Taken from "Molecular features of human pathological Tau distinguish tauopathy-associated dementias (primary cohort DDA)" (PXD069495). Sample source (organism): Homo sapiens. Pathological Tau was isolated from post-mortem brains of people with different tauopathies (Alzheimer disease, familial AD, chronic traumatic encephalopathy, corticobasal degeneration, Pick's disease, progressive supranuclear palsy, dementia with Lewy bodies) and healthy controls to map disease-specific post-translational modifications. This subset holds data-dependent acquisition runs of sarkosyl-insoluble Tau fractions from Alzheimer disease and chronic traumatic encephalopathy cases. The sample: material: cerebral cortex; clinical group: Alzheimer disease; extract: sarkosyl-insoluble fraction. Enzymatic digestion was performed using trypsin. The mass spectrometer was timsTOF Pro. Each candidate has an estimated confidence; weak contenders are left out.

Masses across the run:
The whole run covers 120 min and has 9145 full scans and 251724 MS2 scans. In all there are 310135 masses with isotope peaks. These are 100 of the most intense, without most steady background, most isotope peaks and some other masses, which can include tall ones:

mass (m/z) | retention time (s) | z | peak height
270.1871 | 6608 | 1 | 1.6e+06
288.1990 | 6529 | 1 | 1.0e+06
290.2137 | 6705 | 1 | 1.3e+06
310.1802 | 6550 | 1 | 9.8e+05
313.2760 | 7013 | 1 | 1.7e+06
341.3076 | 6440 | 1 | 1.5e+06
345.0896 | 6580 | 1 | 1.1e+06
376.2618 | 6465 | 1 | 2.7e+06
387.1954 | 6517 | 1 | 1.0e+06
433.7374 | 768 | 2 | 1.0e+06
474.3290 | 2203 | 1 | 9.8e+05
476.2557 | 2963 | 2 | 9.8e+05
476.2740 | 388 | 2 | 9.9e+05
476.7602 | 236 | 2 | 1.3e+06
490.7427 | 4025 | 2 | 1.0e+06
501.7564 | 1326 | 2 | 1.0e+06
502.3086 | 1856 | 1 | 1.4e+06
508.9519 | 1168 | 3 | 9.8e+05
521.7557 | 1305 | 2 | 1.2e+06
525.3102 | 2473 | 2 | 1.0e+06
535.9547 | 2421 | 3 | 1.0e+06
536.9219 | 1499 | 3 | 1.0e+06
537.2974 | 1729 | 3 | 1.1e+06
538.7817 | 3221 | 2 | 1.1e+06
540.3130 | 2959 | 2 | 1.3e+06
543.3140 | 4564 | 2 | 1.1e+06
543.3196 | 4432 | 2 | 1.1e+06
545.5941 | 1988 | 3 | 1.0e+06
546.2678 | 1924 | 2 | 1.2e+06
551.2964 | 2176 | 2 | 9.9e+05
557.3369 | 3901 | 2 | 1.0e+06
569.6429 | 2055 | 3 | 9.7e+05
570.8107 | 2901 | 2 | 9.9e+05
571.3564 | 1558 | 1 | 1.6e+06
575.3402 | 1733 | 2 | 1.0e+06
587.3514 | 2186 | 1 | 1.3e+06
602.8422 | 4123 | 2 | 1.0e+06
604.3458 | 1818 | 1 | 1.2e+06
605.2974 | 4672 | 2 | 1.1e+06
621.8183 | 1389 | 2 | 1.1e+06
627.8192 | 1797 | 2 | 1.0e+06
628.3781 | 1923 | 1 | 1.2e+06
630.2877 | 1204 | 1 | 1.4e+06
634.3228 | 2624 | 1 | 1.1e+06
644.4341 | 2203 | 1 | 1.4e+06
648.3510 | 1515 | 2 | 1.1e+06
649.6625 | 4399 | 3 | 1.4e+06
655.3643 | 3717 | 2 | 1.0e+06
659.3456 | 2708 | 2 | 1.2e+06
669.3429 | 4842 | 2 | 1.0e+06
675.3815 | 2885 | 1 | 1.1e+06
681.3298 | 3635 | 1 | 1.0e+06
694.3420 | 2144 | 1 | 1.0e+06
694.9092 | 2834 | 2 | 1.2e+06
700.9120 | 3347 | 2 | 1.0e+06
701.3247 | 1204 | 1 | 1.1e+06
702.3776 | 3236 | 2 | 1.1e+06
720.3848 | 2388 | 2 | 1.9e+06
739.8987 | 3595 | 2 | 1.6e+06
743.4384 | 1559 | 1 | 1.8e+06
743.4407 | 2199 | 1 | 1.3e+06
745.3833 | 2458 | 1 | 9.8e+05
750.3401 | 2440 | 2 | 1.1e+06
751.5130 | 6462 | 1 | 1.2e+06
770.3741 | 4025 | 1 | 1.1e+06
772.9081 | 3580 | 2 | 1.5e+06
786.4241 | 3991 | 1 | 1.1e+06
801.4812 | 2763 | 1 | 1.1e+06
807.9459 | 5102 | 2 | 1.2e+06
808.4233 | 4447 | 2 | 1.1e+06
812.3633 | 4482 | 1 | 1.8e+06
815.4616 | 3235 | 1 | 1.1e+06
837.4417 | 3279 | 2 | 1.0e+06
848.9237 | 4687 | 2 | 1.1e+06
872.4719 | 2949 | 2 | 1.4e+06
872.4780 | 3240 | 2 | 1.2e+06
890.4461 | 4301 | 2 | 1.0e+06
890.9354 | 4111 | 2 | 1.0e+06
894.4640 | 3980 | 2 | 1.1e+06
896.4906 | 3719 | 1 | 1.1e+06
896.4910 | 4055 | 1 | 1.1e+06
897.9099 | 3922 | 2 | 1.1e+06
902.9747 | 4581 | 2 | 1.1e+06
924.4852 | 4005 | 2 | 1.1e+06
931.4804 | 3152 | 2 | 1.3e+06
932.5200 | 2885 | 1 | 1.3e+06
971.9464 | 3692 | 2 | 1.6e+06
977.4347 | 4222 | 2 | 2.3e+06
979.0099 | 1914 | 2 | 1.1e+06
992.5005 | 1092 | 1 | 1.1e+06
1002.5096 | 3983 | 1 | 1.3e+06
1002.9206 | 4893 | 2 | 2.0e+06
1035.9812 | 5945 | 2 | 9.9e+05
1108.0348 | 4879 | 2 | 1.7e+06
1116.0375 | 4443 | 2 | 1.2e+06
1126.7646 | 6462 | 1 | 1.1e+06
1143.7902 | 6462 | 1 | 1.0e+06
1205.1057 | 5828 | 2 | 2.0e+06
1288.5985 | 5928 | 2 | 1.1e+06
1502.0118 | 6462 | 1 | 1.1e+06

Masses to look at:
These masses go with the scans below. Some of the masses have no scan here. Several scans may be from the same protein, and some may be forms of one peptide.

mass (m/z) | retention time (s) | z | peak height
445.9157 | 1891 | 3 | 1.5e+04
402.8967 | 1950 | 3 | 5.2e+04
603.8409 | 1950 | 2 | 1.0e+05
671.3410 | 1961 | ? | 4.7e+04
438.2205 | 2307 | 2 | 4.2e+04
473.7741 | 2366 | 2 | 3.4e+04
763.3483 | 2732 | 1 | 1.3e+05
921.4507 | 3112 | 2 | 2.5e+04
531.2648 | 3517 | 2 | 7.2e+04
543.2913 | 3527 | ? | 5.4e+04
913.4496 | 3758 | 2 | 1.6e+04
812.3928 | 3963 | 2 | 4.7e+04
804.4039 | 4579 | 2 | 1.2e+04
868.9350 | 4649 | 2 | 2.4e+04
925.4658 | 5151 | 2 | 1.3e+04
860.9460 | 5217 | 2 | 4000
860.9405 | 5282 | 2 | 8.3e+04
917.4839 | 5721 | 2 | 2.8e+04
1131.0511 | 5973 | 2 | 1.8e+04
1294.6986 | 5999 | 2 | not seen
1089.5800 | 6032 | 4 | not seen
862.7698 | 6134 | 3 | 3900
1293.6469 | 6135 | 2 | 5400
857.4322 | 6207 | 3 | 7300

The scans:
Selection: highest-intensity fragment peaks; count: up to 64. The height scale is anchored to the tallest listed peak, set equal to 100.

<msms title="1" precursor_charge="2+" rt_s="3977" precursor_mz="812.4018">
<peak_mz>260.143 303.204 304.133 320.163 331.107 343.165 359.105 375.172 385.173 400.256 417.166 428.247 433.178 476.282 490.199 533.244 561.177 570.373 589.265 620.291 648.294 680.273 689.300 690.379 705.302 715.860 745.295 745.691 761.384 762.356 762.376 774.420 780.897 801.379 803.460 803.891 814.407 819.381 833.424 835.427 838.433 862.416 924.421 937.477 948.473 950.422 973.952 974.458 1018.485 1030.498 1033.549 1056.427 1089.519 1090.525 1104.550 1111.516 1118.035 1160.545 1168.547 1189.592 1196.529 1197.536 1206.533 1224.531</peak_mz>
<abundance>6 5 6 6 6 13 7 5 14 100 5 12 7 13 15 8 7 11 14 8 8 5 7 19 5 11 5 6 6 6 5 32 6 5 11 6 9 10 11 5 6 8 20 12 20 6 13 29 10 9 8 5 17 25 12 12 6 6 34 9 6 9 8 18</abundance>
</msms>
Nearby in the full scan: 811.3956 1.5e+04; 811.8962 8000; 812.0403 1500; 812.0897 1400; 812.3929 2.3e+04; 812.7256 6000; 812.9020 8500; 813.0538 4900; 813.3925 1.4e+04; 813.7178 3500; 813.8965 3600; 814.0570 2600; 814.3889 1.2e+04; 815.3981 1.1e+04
What each peak is:
  303.204 y3
  343.165 b4
  375.172 GM[+15.9949]GI internal
  400.256 y4
  774.420 y8
  803.891 prec-NH3²⁺
  937.477 y9
  1104.550 y11-CH4SO
  1111.516 y10
  1160.545 b12-CH4SO
  1168.547 y11
  1206.533 b12-H2O
  1224.531 b12
What it could be:
- GLGDLGC[+71.0371]YGM[+15.9949]GIPVGK, 0.90
Protein: NADP-dependent malic enzyme, mitochondrial (ME3, Q16798)

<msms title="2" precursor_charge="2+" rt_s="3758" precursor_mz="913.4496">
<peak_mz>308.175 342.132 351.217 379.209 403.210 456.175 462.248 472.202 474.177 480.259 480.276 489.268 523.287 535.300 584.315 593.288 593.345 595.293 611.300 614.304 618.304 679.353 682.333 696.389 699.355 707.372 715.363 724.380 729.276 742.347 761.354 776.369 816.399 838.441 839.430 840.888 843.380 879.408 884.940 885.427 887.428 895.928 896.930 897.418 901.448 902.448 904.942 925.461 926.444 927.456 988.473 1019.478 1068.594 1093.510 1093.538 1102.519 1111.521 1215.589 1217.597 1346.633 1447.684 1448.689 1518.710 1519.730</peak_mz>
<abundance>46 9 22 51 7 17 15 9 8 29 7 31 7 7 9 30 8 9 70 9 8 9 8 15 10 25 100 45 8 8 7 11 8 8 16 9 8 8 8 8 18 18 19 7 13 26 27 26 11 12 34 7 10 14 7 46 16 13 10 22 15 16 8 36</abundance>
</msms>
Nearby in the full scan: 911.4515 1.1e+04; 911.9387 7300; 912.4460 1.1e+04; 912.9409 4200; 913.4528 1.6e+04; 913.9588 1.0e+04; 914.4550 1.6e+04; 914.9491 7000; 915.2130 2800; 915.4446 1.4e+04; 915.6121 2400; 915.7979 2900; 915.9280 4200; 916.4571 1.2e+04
What each peak is:
  308.175 b3
  342.132 PED internal
  379.209 b4
  456.175 PEDN internal
  462.248 b5-H2O
  472.202 EDNI internal
  480.259 b5
  489.268 y4
  593.288 b6-H2O
  611.300 b6
  618.304 y5
  696.389 a7
  715.363 y6
  724.380 b7
  816.399 y14²⁺
  884.940 y15²⁺
  901.448 y7
  904.942 prec-NH3²⁺
  925.461 b9
  988.473 y8
  1093.538 b10-H2O
  1102.519 y9
  1111.521 b10
  1215.589 y10
  1346.633 y11
  1447.684 y12
  1448.689 y12 M+1
  1518.710 y13
What it could be:
- GHLATMLNSWPEDNIK, 0.99
Protein: NADP-dependent malic enzyme, mitochondrial (ME3, Q16798)

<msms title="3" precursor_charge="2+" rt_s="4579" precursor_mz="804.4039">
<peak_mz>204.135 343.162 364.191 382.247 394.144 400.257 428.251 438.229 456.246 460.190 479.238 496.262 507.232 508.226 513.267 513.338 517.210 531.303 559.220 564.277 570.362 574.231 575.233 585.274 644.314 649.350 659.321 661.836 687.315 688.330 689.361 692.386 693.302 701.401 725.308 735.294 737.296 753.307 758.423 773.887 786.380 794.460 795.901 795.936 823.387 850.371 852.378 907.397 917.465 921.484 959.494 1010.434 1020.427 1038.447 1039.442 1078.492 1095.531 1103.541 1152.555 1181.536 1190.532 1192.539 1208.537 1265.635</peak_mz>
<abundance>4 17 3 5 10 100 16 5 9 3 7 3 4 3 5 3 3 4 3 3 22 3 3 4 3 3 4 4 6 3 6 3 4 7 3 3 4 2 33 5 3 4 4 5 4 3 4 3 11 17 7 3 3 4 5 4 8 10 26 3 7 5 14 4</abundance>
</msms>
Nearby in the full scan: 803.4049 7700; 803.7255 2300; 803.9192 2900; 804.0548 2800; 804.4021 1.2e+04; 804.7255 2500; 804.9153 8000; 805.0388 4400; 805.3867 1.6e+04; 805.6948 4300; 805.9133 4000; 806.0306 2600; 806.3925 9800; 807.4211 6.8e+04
Against scan 1, the neutral mass is about 16.00 Da lighter. The peaks in common include scan 1's b4 and y4. Moved by the same mass: scan 1's b12 to 1208.537, y8 to 758.423, y9 to 921.484, y10 to 1095.531, y11 to 1152.555.
What each peak is:
  204.135 y2
  343.162 b4
  382.247 y4-H2O
  400.257 y4
  428.251 a5
  438.229 b5-H2O
  456.246 b5
  460.190 DLGC[+71.0371] internal
  508.226 LGC[+71.0371]Y internal
  513.267 b6
  513.338 y5
  570.362 y6
  659.321 a7
  687.315 b7
  701.401 y7
  758.423 y8
  850.371 b8
  907.397 b9
  921.484 y9
  1020.427 b10-H2O
  1038.447 b10
  1039.442 b10 M+1
  1095.531 y10
  1152.555 y11
  1190.532 b12-H2O
  1208.537 b12
  1265.635 y12
What it could be:
- GLGDLGC[+71.0371]YGMGIPVGK, 0.99
Protein: NADP-dependent malic enzyme, mitochondrial (ME3, Q16798)

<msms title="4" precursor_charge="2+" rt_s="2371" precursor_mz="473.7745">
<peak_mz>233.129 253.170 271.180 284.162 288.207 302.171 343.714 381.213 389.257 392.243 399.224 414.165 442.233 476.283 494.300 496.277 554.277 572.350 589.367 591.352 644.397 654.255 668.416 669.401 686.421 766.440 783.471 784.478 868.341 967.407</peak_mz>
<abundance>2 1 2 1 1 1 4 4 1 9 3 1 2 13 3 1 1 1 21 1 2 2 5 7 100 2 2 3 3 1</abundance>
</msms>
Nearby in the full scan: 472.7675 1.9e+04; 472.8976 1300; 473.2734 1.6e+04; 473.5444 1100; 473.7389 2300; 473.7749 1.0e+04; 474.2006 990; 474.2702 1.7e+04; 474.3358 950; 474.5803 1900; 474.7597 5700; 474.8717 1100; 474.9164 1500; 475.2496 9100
What each peak is:
  233.129 a2
  271.180 y2-NH3
  284.162 LST-H2O internal
  288.207 y2
  302.171 LST internal
  343.714 y6²⁺
  389.257 y3
  392.243 y7²⁺
  399.224 PLST internal
  476.283 y4
  496.277 PPLST internal
  572.350 y5-NH3
  589.367 y5
  668.416 y6-H2O
  669.401 y6-NH3
  686.421 y6
  766.440 y7-NH3
  783.471 y7
What it could be:
- YPPLSTIR, 0.99
Protein: NADP-dependent malic enzyme, mitochondrial (ME3, Q16798)

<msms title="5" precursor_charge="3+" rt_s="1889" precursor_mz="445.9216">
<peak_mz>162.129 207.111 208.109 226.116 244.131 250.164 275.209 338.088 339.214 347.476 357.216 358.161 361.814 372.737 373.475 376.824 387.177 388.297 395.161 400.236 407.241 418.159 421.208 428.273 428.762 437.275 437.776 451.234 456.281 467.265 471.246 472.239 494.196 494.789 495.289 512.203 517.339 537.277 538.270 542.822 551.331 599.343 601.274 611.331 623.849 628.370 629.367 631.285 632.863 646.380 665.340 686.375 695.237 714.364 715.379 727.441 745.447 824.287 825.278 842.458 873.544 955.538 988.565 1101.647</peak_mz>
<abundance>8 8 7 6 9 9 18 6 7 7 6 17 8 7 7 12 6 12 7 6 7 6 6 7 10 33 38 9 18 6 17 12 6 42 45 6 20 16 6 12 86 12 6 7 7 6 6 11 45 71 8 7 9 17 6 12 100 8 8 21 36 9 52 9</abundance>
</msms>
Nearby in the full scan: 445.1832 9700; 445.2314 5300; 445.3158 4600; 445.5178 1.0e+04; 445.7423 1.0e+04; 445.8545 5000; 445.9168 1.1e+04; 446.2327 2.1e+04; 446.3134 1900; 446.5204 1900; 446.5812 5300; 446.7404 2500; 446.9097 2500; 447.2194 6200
What each peak is:
  207.111 a2
  244.131 N[+0.9840]K internal
  250.164 y4-H2O²⁺
  275.209 y2
  357.216 IN[+0.9840]K internal
  358.161 VEE internal
  388.297 y3
  428.273 y7-H2O²⁺
  428.762 y7-NH3²⁺
  437.275 y7²⁺
  456.281 IN[+0.9840]KV internal
  471.246 VEEL internal
  472.239 N[+0.9840]KVE internal
  494.789 y8²⁺
  495.289 y8²⁺ M+1
  517.339 y4
  542.822 y9-NH3²⁺
  551.331 y9²⁺
  628.370 y5-H2O
  632.863 y10²⁺
  646.380 y5
  727.441 y6-H2O
  745.447 y6
  873.544 y7
  988.565 y8
  1101.647 y9
What it could be:
- AYIN[+0.9840]KVEELKK, 0.99
Protein: Acyl-CoA-binding protein (DBI, P07108)

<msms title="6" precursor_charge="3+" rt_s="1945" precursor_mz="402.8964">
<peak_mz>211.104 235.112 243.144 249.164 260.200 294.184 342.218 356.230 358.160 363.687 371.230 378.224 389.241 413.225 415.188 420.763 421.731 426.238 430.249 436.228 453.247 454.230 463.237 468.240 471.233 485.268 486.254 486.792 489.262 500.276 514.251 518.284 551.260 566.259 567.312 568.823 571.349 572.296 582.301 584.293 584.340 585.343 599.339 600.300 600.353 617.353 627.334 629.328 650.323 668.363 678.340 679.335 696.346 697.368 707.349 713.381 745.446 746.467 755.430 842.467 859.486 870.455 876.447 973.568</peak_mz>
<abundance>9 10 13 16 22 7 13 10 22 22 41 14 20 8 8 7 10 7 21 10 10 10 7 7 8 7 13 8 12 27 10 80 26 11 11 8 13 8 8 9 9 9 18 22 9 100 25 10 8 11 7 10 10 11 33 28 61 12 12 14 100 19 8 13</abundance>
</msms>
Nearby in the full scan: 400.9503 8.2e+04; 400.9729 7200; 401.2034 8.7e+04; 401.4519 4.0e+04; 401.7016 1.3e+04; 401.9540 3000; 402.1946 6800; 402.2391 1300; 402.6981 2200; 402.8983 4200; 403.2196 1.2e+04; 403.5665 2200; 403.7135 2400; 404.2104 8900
Compared with scan 5, the neutral mass is about 129.08 Da lighter. Shifted by that mass, divided by the ion's charge: scan 5's y8 to 859.486 (y7 here), y8²⁺ to 430.249 (y7²⁺ here), y9²⁺ to 486.792 (y8²⁺ here).
What each peak is:
  235.112 b2
  260.200 y2
  342.218 NKV internal
  356.230 INK internal
  358.160 VEE internal
  371.230 y3-H2O
  389.241 y3
  421.731 y7-NH3²⁺
  430.249 y7²⁺
  486.254 KVEE internal
  486.792 y8²⁺
  500.276 y4-H2O
  518.284 y4
  599.339 y5-H2O
  617.353 y5
  745.446 y6
  842.467 y7-NH3
  859.486 y7
What it could be:
- AYINKVEELK, 0.99
Protein: Acyl-CoA-binding protein (DBI, P07108)

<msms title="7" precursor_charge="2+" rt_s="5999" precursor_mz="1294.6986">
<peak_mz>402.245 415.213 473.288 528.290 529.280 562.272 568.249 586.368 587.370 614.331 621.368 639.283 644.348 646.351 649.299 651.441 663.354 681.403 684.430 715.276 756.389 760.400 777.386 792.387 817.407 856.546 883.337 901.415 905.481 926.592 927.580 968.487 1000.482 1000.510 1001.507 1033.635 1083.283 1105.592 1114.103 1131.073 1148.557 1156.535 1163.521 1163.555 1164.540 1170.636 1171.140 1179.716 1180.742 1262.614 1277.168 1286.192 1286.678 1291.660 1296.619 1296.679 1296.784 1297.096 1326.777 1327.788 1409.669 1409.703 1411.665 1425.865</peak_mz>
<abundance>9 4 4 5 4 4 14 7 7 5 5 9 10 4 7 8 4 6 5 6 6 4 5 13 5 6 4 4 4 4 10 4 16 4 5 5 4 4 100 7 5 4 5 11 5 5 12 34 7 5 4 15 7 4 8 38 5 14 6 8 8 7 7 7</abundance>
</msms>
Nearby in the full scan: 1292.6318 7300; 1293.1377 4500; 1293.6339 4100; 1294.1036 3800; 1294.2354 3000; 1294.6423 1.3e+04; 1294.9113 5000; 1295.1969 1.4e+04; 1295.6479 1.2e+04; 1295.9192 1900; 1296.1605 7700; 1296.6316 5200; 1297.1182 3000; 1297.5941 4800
What each peak is:
  402.245 y4
  473.288 y5
  568.249 PGQGNN internal
  586.368 y6
  644.348 b6
  926.592 y10
  1000.482 b10
  1105.592 y23-NH3²⁺
  1114.103 y23²⁺
  1163.555 b11
  1170.636 y24²⁺
  1171.140 y24²⁺ M+1
  1179.716 y13
  1262.614 b12
  1286.192 prec-NH3²⁺
  1326.777 y14
  1327.788 y14 M+1
  1409.669 b13
  1425.865 y15
What it could be:
- TFIPGQGNNAYVFPGVALGVIAGGIR, 0.90
Protein: NADP-dependent malic enzyme, mitochondrial (ME3, Q16798)

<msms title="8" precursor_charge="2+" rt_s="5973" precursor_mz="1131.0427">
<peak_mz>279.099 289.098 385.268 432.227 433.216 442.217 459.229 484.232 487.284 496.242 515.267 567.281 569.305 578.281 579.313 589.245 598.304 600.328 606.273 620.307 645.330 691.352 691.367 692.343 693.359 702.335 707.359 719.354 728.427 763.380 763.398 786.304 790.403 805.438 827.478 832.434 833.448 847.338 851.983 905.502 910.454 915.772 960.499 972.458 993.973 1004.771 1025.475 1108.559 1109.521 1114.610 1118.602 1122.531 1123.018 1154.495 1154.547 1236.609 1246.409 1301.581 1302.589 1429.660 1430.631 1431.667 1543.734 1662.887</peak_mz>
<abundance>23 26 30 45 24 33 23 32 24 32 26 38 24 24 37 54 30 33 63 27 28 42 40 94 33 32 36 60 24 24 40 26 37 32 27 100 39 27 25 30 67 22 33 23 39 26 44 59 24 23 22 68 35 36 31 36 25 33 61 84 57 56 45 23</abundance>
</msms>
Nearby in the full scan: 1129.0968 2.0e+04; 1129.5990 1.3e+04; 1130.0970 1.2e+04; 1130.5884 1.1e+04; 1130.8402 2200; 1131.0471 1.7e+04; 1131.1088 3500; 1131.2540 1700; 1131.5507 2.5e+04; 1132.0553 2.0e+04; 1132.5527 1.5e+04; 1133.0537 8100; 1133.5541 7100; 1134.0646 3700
What each peak is:
  432.227 b4
  515.267 INC[+71.0371]L internal
  589.245 b5-NH3
  606.273 b5
  692.343 y6
  702.335 b6-NH3
  719.354 b6
  763.380 y7
  832.434 b7
  910.454 y8
  960.499 b8
  972.458 y16²⁺
  1025.475 y9
  1122.531 prec-NH3²⁺
  1236.609 b10
  1301.581 y11
  1429.660 y12
What it could be:
- FGINC[+71.0371]LIQFEDFANANAFR, 0.99
Protein: NADP-dependent malic enzyme, mitochondrial (ME3, Q16798)

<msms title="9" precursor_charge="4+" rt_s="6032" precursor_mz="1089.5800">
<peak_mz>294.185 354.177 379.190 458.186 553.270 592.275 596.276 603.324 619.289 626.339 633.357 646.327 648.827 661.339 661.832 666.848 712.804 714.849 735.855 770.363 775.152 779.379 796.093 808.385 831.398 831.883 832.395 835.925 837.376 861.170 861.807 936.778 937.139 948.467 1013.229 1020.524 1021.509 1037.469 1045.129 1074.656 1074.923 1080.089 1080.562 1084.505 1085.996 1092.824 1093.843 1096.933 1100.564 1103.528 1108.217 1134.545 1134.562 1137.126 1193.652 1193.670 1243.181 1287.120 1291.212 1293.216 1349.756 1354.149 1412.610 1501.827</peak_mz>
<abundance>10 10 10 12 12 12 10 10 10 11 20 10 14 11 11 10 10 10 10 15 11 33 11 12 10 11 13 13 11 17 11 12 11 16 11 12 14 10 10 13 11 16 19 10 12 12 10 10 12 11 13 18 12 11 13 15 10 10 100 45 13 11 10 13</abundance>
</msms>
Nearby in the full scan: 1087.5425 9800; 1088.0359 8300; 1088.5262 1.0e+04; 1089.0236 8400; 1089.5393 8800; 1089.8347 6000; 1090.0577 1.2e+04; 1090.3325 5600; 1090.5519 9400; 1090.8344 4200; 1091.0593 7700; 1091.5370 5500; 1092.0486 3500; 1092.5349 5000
What each peak is:
  633.357 b6
  1020.524 b10
  1080.089 y19²⁺
  1134.562 b11
  1291.212 y23²⁺
What it could be:
- LALYTAC[+71.0371]GGVNPQQC[+71.0371]LPVLLDVGTNNEELLRDPLYIGLK, 0.60
Protein: NADP-dependent malic enzyme, mitochondrial (ME3, Q16798), if the peptide is right

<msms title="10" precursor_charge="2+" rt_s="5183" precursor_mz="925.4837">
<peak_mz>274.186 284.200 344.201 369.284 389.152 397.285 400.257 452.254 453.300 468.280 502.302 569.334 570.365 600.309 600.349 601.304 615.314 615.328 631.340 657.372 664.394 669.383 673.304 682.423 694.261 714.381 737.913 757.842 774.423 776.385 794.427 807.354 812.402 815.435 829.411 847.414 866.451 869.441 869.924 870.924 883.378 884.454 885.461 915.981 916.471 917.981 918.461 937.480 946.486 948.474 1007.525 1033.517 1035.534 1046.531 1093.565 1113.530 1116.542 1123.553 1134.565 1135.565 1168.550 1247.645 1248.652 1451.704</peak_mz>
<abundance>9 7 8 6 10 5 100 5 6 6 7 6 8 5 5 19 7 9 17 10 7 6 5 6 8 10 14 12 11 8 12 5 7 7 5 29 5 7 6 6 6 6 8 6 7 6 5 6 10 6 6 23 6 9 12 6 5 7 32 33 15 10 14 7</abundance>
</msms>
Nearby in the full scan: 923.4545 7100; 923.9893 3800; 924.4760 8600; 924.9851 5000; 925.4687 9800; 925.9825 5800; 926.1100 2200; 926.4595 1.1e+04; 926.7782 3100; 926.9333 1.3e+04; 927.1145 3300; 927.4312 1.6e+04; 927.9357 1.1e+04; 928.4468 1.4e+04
Relative to scan 1, this peptide measures about 226.16 Da heavier. Recurring here: scan 1's y4, y8, y9 and y11. Moved by the same mass: that scan's b4 to 569.334 (b6 here).
What each peak is:
  284.200 b3
  397.285 b4
  400.257 y4
  569.334 b6
  570.365 y6
  664.394 b7-H2O
  682.423 b7
  774.423 y8
  812.402 y16²⁺
  916.471 prec-H2O²⁺
  937.480 y9
  1168.550 y11
What it could be:
- ILGLGDLGC[+71.0371]YGM[+15.9949]GIPVGK, 0.99
Protein: NADP-dependent malic enzyme, mitochondrial (ME3, Q16798)
Further peaks fit a co-eluting peptide: VLMEQLTSVSEELDVR/2 at m/z 924.48, with b3 344.201, y4 502.302, b5 601.304, b7 815.435, y8 946.486, y9 1033.517, y10 1134.565

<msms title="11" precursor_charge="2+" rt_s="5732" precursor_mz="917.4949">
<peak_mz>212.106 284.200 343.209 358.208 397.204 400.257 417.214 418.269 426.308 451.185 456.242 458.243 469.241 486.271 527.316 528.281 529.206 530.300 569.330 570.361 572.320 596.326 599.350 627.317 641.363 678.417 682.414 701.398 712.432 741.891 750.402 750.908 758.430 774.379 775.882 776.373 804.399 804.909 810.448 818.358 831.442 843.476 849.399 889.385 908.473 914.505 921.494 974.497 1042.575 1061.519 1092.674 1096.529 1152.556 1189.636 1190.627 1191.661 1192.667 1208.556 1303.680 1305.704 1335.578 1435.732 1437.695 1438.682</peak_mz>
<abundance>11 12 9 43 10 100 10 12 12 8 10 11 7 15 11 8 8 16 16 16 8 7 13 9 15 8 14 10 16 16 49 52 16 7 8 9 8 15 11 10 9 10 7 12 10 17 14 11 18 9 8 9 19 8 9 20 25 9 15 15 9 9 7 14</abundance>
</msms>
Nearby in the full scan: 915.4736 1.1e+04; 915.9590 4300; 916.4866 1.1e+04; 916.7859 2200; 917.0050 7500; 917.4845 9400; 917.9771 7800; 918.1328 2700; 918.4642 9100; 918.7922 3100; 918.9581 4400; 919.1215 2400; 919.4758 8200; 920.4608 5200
What each peak is:
  358.208 y3
  469.241 y4-NH3
  486.271 y4
  530.300 b5
  599.350 y5
  627.317 b6-NH3
  712.432 y6
  741.891 y13-NH3²⁺
  750.402 y13²⁺
  750.908 y13²⁺ M+1
  774.379 b7-NH3
  843.476 y7
  908.473 prec-NH3²⁺
  914.505 y8
  1042.575 y9
  1189.636 y10
  1303.680 y11
What it could be:
- YGLPVNFQAMLLQPNK via the M+1 peak, 0.90
Protein: V-type proton ATPase subunit C 1 (ATP6V1C1, P21283)

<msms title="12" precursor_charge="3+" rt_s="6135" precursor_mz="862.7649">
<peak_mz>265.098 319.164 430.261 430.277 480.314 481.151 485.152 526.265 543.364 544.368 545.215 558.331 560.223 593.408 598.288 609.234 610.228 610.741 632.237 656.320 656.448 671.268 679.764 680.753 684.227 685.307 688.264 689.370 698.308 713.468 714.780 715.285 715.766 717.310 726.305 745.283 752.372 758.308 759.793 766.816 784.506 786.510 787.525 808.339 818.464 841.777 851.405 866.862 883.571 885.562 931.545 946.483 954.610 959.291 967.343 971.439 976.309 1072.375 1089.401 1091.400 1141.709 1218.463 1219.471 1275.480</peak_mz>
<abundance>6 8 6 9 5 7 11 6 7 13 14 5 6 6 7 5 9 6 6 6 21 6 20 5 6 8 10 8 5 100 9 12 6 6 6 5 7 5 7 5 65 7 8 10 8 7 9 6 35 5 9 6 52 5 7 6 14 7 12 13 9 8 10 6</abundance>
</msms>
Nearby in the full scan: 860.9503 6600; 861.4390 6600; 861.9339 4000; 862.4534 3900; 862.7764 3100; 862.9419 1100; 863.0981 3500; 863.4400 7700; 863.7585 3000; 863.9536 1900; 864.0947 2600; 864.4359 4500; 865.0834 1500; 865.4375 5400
What each peak is:
  430.277 y4
  485.152 b3
  543.364 y5
  656.448 y6
  713.468 y7
  784.506 y8
  883.571 y9
  954.610 y10
  959.291 b7-NH3
  976.309 b7
  1072.375 b8-NH3
  1089.401 b8
What it could be:
- YC[+71.0371]M[+15.9949]FNDDIQGTASVAVAGILAALR, 0.90
Protein: NADP-dependent malic enzyme, mitochondrial (ME3, Q16798)

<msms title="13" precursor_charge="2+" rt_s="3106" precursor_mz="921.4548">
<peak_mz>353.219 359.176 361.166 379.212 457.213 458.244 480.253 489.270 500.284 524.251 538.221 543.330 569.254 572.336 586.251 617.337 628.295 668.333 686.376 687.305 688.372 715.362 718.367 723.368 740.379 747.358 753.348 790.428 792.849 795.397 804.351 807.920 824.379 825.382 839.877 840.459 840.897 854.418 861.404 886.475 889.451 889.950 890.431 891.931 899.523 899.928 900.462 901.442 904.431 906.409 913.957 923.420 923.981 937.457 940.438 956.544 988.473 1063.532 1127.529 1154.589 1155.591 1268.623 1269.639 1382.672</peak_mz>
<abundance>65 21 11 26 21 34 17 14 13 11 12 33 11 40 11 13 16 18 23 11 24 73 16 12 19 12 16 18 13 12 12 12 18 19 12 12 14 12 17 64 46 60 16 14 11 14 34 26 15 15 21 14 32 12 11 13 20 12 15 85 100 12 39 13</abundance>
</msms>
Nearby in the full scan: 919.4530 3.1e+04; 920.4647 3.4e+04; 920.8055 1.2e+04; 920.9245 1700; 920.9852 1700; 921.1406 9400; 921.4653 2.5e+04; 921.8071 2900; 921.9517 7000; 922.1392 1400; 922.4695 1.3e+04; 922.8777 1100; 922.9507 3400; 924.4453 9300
Compared with scan 2, this peptide measures about 16.01 Da heavier. Recurring here: that scan's b4, b5, y4, y6, y7 and y8. Moved by the same mass: that scan's b7 to 740.379, b10 to 1127.529.
What each peak is:
  379.212 b4
  480.253 b5
  489.270 y4
  715.362 y6
  740.379 b7
  839.877 b15-NH3²⁺
  854.418 b8
  889.451 prec-CH4SO²⁺
  889.950 prec-CH4SO²⁺ M+1
  901.442 y7
  988.473 y8
  1063.532 b10-CH4SO
  1127.529 b10
What it could be:
- GHLATM[+15.9949]LNSWPEDNIK, 0.90
Protein: NADP-dependent malic enzyme, mitochondrial (ME3, Q16798)

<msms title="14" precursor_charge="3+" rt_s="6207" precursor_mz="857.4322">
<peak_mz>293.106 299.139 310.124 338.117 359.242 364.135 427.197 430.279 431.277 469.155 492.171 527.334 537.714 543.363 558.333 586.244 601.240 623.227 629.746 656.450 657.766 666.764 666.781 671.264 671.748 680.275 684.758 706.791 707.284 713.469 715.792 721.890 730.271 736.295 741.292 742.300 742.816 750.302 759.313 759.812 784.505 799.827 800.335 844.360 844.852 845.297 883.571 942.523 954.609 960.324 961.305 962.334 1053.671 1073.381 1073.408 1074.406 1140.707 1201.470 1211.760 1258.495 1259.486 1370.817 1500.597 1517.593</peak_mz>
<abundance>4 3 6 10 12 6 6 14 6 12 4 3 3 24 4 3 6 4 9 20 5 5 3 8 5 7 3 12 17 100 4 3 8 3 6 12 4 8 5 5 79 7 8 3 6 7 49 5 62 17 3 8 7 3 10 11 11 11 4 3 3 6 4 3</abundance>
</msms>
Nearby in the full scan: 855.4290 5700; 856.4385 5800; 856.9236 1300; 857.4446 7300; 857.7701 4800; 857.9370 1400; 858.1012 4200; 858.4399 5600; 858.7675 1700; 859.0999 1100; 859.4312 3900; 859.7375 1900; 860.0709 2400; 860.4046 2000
Compared with scan 12, the neutral mass is about 16.00 Da lighter. The peaks in common include scan 12's y4, y5, y6, y7, y8, y9 and y10. Shifted by that mass: scan 12's b3 to 469.155, b7 to 960.324, b8 to 1073.408.
What each peak is:
  310.124 a2
  338.117 b2
  359.242 y3
  430.279 y4
  469.155 b3
  492.171 FNDD internal
  527.334 y11²⁺
  543.363 y5
  656.450 y6
  713.469 y7
  730.271 b5
  784.505 y8
  845.297 b6
  883.571 y9
  954.609 y10
  960.324 b7
  1053.671 y11
  1073.408 b8
  1074.406 b8 M+1
  1140.707 y12
  1201.470 b9
  1211.760 y13
  1258.495 b10
  1500.597 b13-NH3
  1517.593 b13
What it could be:
- YC[+71.0371]MFNDDIQGTASVAVAGILAALR, 0.99
Protein: NADP-dependent malic enzyme, mitochondrial (ME3, Q16798)

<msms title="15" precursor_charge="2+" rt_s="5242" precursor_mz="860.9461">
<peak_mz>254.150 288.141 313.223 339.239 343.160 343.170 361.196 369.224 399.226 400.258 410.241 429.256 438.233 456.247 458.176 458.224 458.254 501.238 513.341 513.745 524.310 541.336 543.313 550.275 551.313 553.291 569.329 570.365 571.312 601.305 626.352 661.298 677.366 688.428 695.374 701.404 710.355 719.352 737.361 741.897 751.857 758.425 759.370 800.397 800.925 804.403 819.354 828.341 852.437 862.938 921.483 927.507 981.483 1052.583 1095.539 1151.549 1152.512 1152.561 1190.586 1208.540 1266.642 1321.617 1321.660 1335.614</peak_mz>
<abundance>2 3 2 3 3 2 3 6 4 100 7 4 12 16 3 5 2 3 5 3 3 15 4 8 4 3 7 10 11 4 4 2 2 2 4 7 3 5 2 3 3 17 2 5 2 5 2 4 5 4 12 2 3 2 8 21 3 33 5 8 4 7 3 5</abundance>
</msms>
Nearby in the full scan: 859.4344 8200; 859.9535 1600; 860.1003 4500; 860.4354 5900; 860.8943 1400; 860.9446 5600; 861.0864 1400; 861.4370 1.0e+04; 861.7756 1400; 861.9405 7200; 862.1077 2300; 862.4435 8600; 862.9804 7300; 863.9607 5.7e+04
Compared with scan 3, this peptide measures about 113.08 Da heavier. Shared peaks include scan 3's y4, y5, y6, y7, y8, y9, y10 and y11. Moved by the same mass: that scan's b4 to 456.247 (b5 here), b5 to 569.329 (b6 here), b6 to 626.352 (b7 here), b7 to 800.397 (b8 here), b12 to 1321.617 (b13 here).
What each peak is:
  254.150 PVG internal
  343.160 GLGD internal
  399.226 LGDL internal
  400.258 y4
  438.233 b5-H2O
  456.247 b5
  513.341 y5
  541.336 a6
  551.313 b6-H2O
  569.329 b6
  570.365 y6
  626.352 b7
  701.404 y7
  710.355 y14-H2O²⁺
  719.352 y14²⁺
  758.425 y8
  800.397 b8
  804.403 y16²⁺
  852.437 prec-NH3²⁺
  921.483 y9
  1095.539 y10
  1152.561 y11
  1208.540 b12
  1321.617 b13
What it could be:
- LGLGDLGC[+71.0371]YGMGIPVGK, 0.99
Protein: NADP-dependent malic enzyme, mitochondrial (ME3, Q16798)

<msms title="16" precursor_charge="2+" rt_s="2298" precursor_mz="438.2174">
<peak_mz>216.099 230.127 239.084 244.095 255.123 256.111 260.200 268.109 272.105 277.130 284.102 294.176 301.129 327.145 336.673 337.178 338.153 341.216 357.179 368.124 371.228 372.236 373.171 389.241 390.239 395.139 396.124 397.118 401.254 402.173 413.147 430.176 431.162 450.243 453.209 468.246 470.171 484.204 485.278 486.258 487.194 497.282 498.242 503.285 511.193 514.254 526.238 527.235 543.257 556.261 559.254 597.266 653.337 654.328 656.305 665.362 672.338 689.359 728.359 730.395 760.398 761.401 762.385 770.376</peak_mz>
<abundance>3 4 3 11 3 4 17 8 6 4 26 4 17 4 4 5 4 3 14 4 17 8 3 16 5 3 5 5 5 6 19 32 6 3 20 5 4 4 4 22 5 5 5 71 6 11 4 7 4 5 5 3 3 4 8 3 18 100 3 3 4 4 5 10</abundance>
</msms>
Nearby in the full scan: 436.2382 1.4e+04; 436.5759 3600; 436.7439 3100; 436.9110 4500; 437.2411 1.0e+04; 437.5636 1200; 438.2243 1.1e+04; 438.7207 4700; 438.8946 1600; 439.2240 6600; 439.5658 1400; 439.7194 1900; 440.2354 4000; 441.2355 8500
What each peak is:
  216.099 NE-CO internal
  244.095 NE internal
  260.200 y2
  301.129 WN internal
  336.673 y5-NH3²⁺
  357.179 NEL internal
  371.228 y3-H2O
  389.241 y3
  430.176 WNE internal
  470.171 b4-NH3
  485.278 y4-H2O
  486.258 y4-NH3
  487.194 b4
  503.285 y4
  543.257 WNEL internal
  672.338 y5-NH3
  689.359 y5
  760.398 y6
What it could be:
- DAWNELK, 0.99
Protein: Acyl-CoA-binding protein (DBI, P07108)

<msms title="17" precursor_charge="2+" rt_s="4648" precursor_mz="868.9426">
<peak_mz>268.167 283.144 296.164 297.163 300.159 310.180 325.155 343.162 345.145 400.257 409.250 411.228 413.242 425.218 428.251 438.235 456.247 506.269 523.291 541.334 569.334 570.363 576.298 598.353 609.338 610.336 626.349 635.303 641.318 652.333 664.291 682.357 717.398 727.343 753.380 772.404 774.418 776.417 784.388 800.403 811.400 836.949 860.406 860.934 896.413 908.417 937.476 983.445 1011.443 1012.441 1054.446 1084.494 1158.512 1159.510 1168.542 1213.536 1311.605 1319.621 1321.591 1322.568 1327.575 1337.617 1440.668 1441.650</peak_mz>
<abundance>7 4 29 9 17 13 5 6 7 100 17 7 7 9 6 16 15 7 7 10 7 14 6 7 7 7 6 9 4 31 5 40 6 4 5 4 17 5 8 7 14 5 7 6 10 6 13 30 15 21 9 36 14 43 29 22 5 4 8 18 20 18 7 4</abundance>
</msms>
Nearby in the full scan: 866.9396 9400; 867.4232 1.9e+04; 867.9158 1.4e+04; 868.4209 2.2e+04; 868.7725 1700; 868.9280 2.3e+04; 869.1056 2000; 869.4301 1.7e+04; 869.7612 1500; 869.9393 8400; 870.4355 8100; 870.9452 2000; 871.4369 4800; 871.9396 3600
Against scan 15, this peptide measures about 15.99 Da heavier. Recurring here: scan 15's b5, b6, b7, b8, y4 and y6. Moved by the same mass: that scan's b13 to 1337.617, y7 to 717.398, y8 to 774.418, y9 to 937.476, y11 to 1168.542.
What each peak is:
  268.167 GIP internal
  343.162 GLGD internal
  400.257 y4
  428.251 a5
  438.235 b5-H2O
  456.247 b5
  541.334 a6
  569.334 b6
  570.363 y6
  598.353 a7
  626.349 b7
  641.318 y12²⁺
  717.398 y7
  727.343 y14²⁺
  772.404 a8
  774.418 y8
  800.403 b8
  937.476 y9
  1168.542 y11
  1319.621 b13-H2O
  1337.617 b13
What it could be:
- LGLGDLGC[+71.0371]YGM[+15.9949]GIPVGK, 0.99
Protein: NADP-dependent malic enzyme, mitochondrial (ME3, Q16798)

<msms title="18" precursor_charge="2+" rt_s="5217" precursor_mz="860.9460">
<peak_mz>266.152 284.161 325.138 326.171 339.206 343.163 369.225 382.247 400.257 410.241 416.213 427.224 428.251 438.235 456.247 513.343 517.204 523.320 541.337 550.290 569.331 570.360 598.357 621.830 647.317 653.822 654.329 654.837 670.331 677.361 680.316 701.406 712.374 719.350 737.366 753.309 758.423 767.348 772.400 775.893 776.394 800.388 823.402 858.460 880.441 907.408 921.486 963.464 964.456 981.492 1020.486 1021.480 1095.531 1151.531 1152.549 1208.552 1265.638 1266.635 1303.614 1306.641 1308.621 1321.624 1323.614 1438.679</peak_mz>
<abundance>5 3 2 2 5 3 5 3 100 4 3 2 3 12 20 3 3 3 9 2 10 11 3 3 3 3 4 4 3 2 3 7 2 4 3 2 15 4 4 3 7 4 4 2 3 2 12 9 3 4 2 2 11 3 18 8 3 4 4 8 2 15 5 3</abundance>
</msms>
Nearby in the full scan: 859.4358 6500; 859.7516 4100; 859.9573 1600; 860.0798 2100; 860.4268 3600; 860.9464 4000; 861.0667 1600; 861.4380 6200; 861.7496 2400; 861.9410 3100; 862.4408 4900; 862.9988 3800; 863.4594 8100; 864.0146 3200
Same precursor as scan 15 and at about the same time. The peaks in common include scan 15's y5, y6, y7, y8, y9, y10, y11 and y14²⁺.
What each peak is:
  343.163 GLGD internal
  382.247 y4-H2O
  400.257 y4
  428.251 a5
  438.235 b5-H2O
  456.247 b5
  513.343 y5
  541.337 a6
  569.331 b6
  570.360 y6
  701.406 y7
  719.350 y14²⁺
  758.423 y8
  772.400 a8
  775.893 y15²⁺
  800.388 b8
  921.486 y9
  963.464 b9
  1020.486 b10
  1095.531 y10
  1151.531 b11
  1152.549 y11
  1208.552 b12
  1265.638 y12
  1266.635 y12 M+1
  1303.614 b13-H2O
  1321.624 b13
What it could be:
- LGLGDLGC[+71.0371]YGMGIPVGK, 0.99
Protein: NADP-dependent malic enzyme, mitochondrial (ME3, Q16798)

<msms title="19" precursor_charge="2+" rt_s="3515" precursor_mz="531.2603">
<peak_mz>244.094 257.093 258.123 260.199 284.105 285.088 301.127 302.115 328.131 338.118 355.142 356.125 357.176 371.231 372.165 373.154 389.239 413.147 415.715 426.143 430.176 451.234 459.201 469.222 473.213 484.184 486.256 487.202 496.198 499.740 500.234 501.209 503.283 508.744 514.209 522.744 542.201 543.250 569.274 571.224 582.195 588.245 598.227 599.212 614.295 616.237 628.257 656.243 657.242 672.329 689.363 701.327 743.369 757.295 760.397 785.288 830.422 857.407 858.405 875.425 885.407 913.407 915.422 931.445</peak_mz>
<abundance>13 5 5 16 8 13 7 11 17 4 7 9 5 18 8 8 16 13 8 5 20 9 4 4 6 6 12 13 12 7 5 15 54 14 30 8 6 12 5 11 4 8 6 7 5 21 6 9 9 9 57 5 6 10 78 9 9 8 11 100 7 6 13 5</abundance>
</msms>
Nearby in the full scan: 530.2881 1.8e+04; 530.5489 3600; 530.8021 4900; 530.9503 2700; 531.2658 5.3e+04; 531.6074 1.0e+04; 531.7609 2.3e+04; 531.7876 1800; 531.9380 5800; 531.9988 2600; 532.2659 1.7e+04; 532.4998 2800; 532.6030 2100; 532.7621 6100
Compared with scan 16, this peptide measures about 186.09 Da heavier. Recurring here: scan 16's y2, y3, y4, y5 and y6.
What each peak is:
  244.094 NE internal
  258.123 AW internal
  260.199 y2
  284.105 b2-H2O
  301.127 WN internal
  302.115 b2
  355.142 b3-H2O
  357.176 NEL internal
  371.231 y3-H2O
  372.165 AWN internal
  373.154 b3
  389.239 y3
  430.176 WNE internal
  486.256 y4-NH3
  501.209 AWNE internal
  503.283 y4
  522.744 prec-NH3²⁺
  656.243 b5-NH3
  672.329 y5-NH3
  689.363 y5
  743.369 y6-NH3
  760.397 y6
  785.288 b6-NH3
  857.407 y7-H2O
  858.405 y7-NH3
  875.425 y7
What it could be:
- WDAWNELK, 0.99
Protein: Acyl-CoA-binding protein (DBI, P07108)

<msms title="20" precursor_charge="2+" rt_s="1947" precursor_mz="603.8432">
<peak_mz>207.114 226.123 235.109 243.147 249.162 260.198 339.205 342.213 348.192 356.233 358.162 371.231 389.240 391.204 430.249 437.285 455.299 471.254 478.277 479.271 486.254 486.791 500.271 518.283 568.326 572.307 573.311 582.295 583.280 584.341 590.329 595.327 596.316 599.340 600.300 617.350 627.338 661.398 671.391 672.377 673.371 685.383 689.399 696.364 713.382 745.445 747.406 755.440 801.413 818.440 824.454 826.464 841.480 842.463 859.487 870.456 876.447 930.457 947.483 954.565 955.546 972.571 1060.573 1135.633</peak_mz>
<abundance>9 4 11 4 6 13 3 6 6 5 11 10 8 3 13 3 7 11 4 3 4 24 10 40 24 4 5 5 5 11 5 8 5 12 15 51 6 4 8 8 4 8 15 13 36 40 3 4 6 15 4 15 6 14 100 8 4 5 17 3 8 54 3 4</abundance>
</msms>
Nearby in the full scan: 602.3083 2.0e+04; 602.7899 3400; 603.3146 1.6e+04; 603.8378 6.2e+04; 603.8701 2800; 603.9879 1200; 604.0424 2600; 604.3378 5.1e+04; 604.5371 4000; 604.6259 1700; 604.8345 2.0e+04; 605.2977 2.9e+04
The same neutral mass as scan 6, at another charge and at about the same time. Shared peaks include that scan's y2, y3, y4, y5, y6, y7, y7²⁺ and y8²⁺.
What each peak is:
  207.114 a2
  235.109 b2
  243.147 NK internal
  260.198 y2
  342.213 NKV internal
  348.192 b3
  358.162 VEE internal
  371.231 y3-H2O
  389.240 y3
  430.249 y7²⁺
  455.299 INKV internal
  471.254 NKVE internal
  478.277 y8-NH3²⁺
  486.254 KVEE internal
  486.791 y8²⁺
  500.271 y4-H2O
  518.283 y4
  568.326 y9²⁺
  590.329 b5
  595.327 prec-NH3²⁺
  599.340 y5-H2O
  617.350 y5
  671.391 b6-H2O
  672.377 b6-NH3
  689.399 b6
  745.445 y6
  801.413 b7-NH3
  818.440 b7
  841.480 y7-H2O
  842.463 y7-NH3
  859.487 y7
  930.457 b8-NH3
  947.483 b8
  954.565 y8-H2O
  955.546 y8-NH3
  972.571 y8
  1060.573 b9
  1135.633 y9
What it could be:
- AYINKVEELK, 0.99
Protein: Acyl-CoA-binding protein (DBI, P07108)

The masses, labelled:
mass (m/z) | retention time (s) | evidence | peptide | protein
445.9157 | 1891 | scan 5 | AYIN[+0.9840]KVEELKK | DBI
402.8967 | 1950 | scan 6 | AYINKVEELK | DBI
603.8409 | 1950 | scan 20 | AYINKVEELK | DBI
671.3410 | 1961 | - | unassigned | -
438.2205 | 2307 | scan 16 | DAWNELK | DBI
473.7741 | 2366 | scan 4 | YPPLSTIR | ME3
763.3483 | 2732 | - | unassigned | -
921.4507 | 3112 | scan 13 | GHLATM[+15.9949]LNSWPEDNIK | ME3
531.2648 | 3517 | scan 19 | WDAWNELK | DBI
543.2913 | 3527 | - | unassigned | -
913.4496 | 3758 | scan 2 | GHLATMLNSWPEDNIK | ME3
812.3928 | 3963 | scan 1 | GLGDLGC[+71.0371]YGM[+15.9949]GIPVGK | ME3
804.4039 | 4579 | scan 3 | GLGDLGC[+71.0371]YGMGIPVGK | ME3
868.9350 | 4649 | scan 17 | LGLGDLGC[+71.0371]YGM[+15.9949]GIPVGK | ME3
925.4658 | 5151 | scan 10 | ILGLGDLGC[+71.0371]YGM[+15.9949]GIPVGK | ME3
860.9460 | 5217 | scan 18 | LGLGDLGC[+71.0371]YGMGIPVGK | ME3
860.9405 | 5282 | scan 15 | LGLGDLGC[+71.0371]YGMGIPVGK | ME3
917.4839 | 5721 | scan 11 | YGLPVNFQAMLLQPNK via the M+1 peak | ATP6V1C1
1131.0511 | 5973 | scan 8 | FGINC[+71.0371]LIQFEDFANANAFR | ME3
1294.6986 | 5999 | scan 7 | TFIPGQGNNAYVFPGVALGVIAGGIR | ME3
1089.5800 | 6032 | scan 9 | LALYTAC[+71.0371]GGVNPQQC[+71.0371]LPVLLDVGTNNEELLRDPLYIGLK (uncertain) | ME3, if the peptide is right
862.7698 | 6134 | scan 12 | YC[+71.0371]M[+15.9949]FNDDIQGTASVAVAGILAALR | ME3
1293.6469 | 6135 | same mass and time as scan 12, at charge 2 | YC[+71.0371]M[+15.9949]FNDDIQGTASVAVAGILAALR | ME3
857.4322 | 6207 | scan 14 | YC[+71.0371]MFNDDIQGTASVAVAGILAALR | ME3

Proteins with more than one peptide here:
- Scans 1, 2, 3, 4, 7, 8, 10, 12, 13, 14, 15, 17 and 18: 8 peptides of NADP-dependent malic enzyme, mitochondrial (ME3, Q16798). These scans cover residues 166-181, 191-208, 271-289, 298-321, 481-506 and 535-542 of its 604 residues. Scan 9 may belong here too.
- Scans 5, 6, 16, 19 and 20: 4 peptides of Acyl-CoA-binding protein (DBI, P07108). These scans cover residues 56-63 and 73-83 of its 87 residues.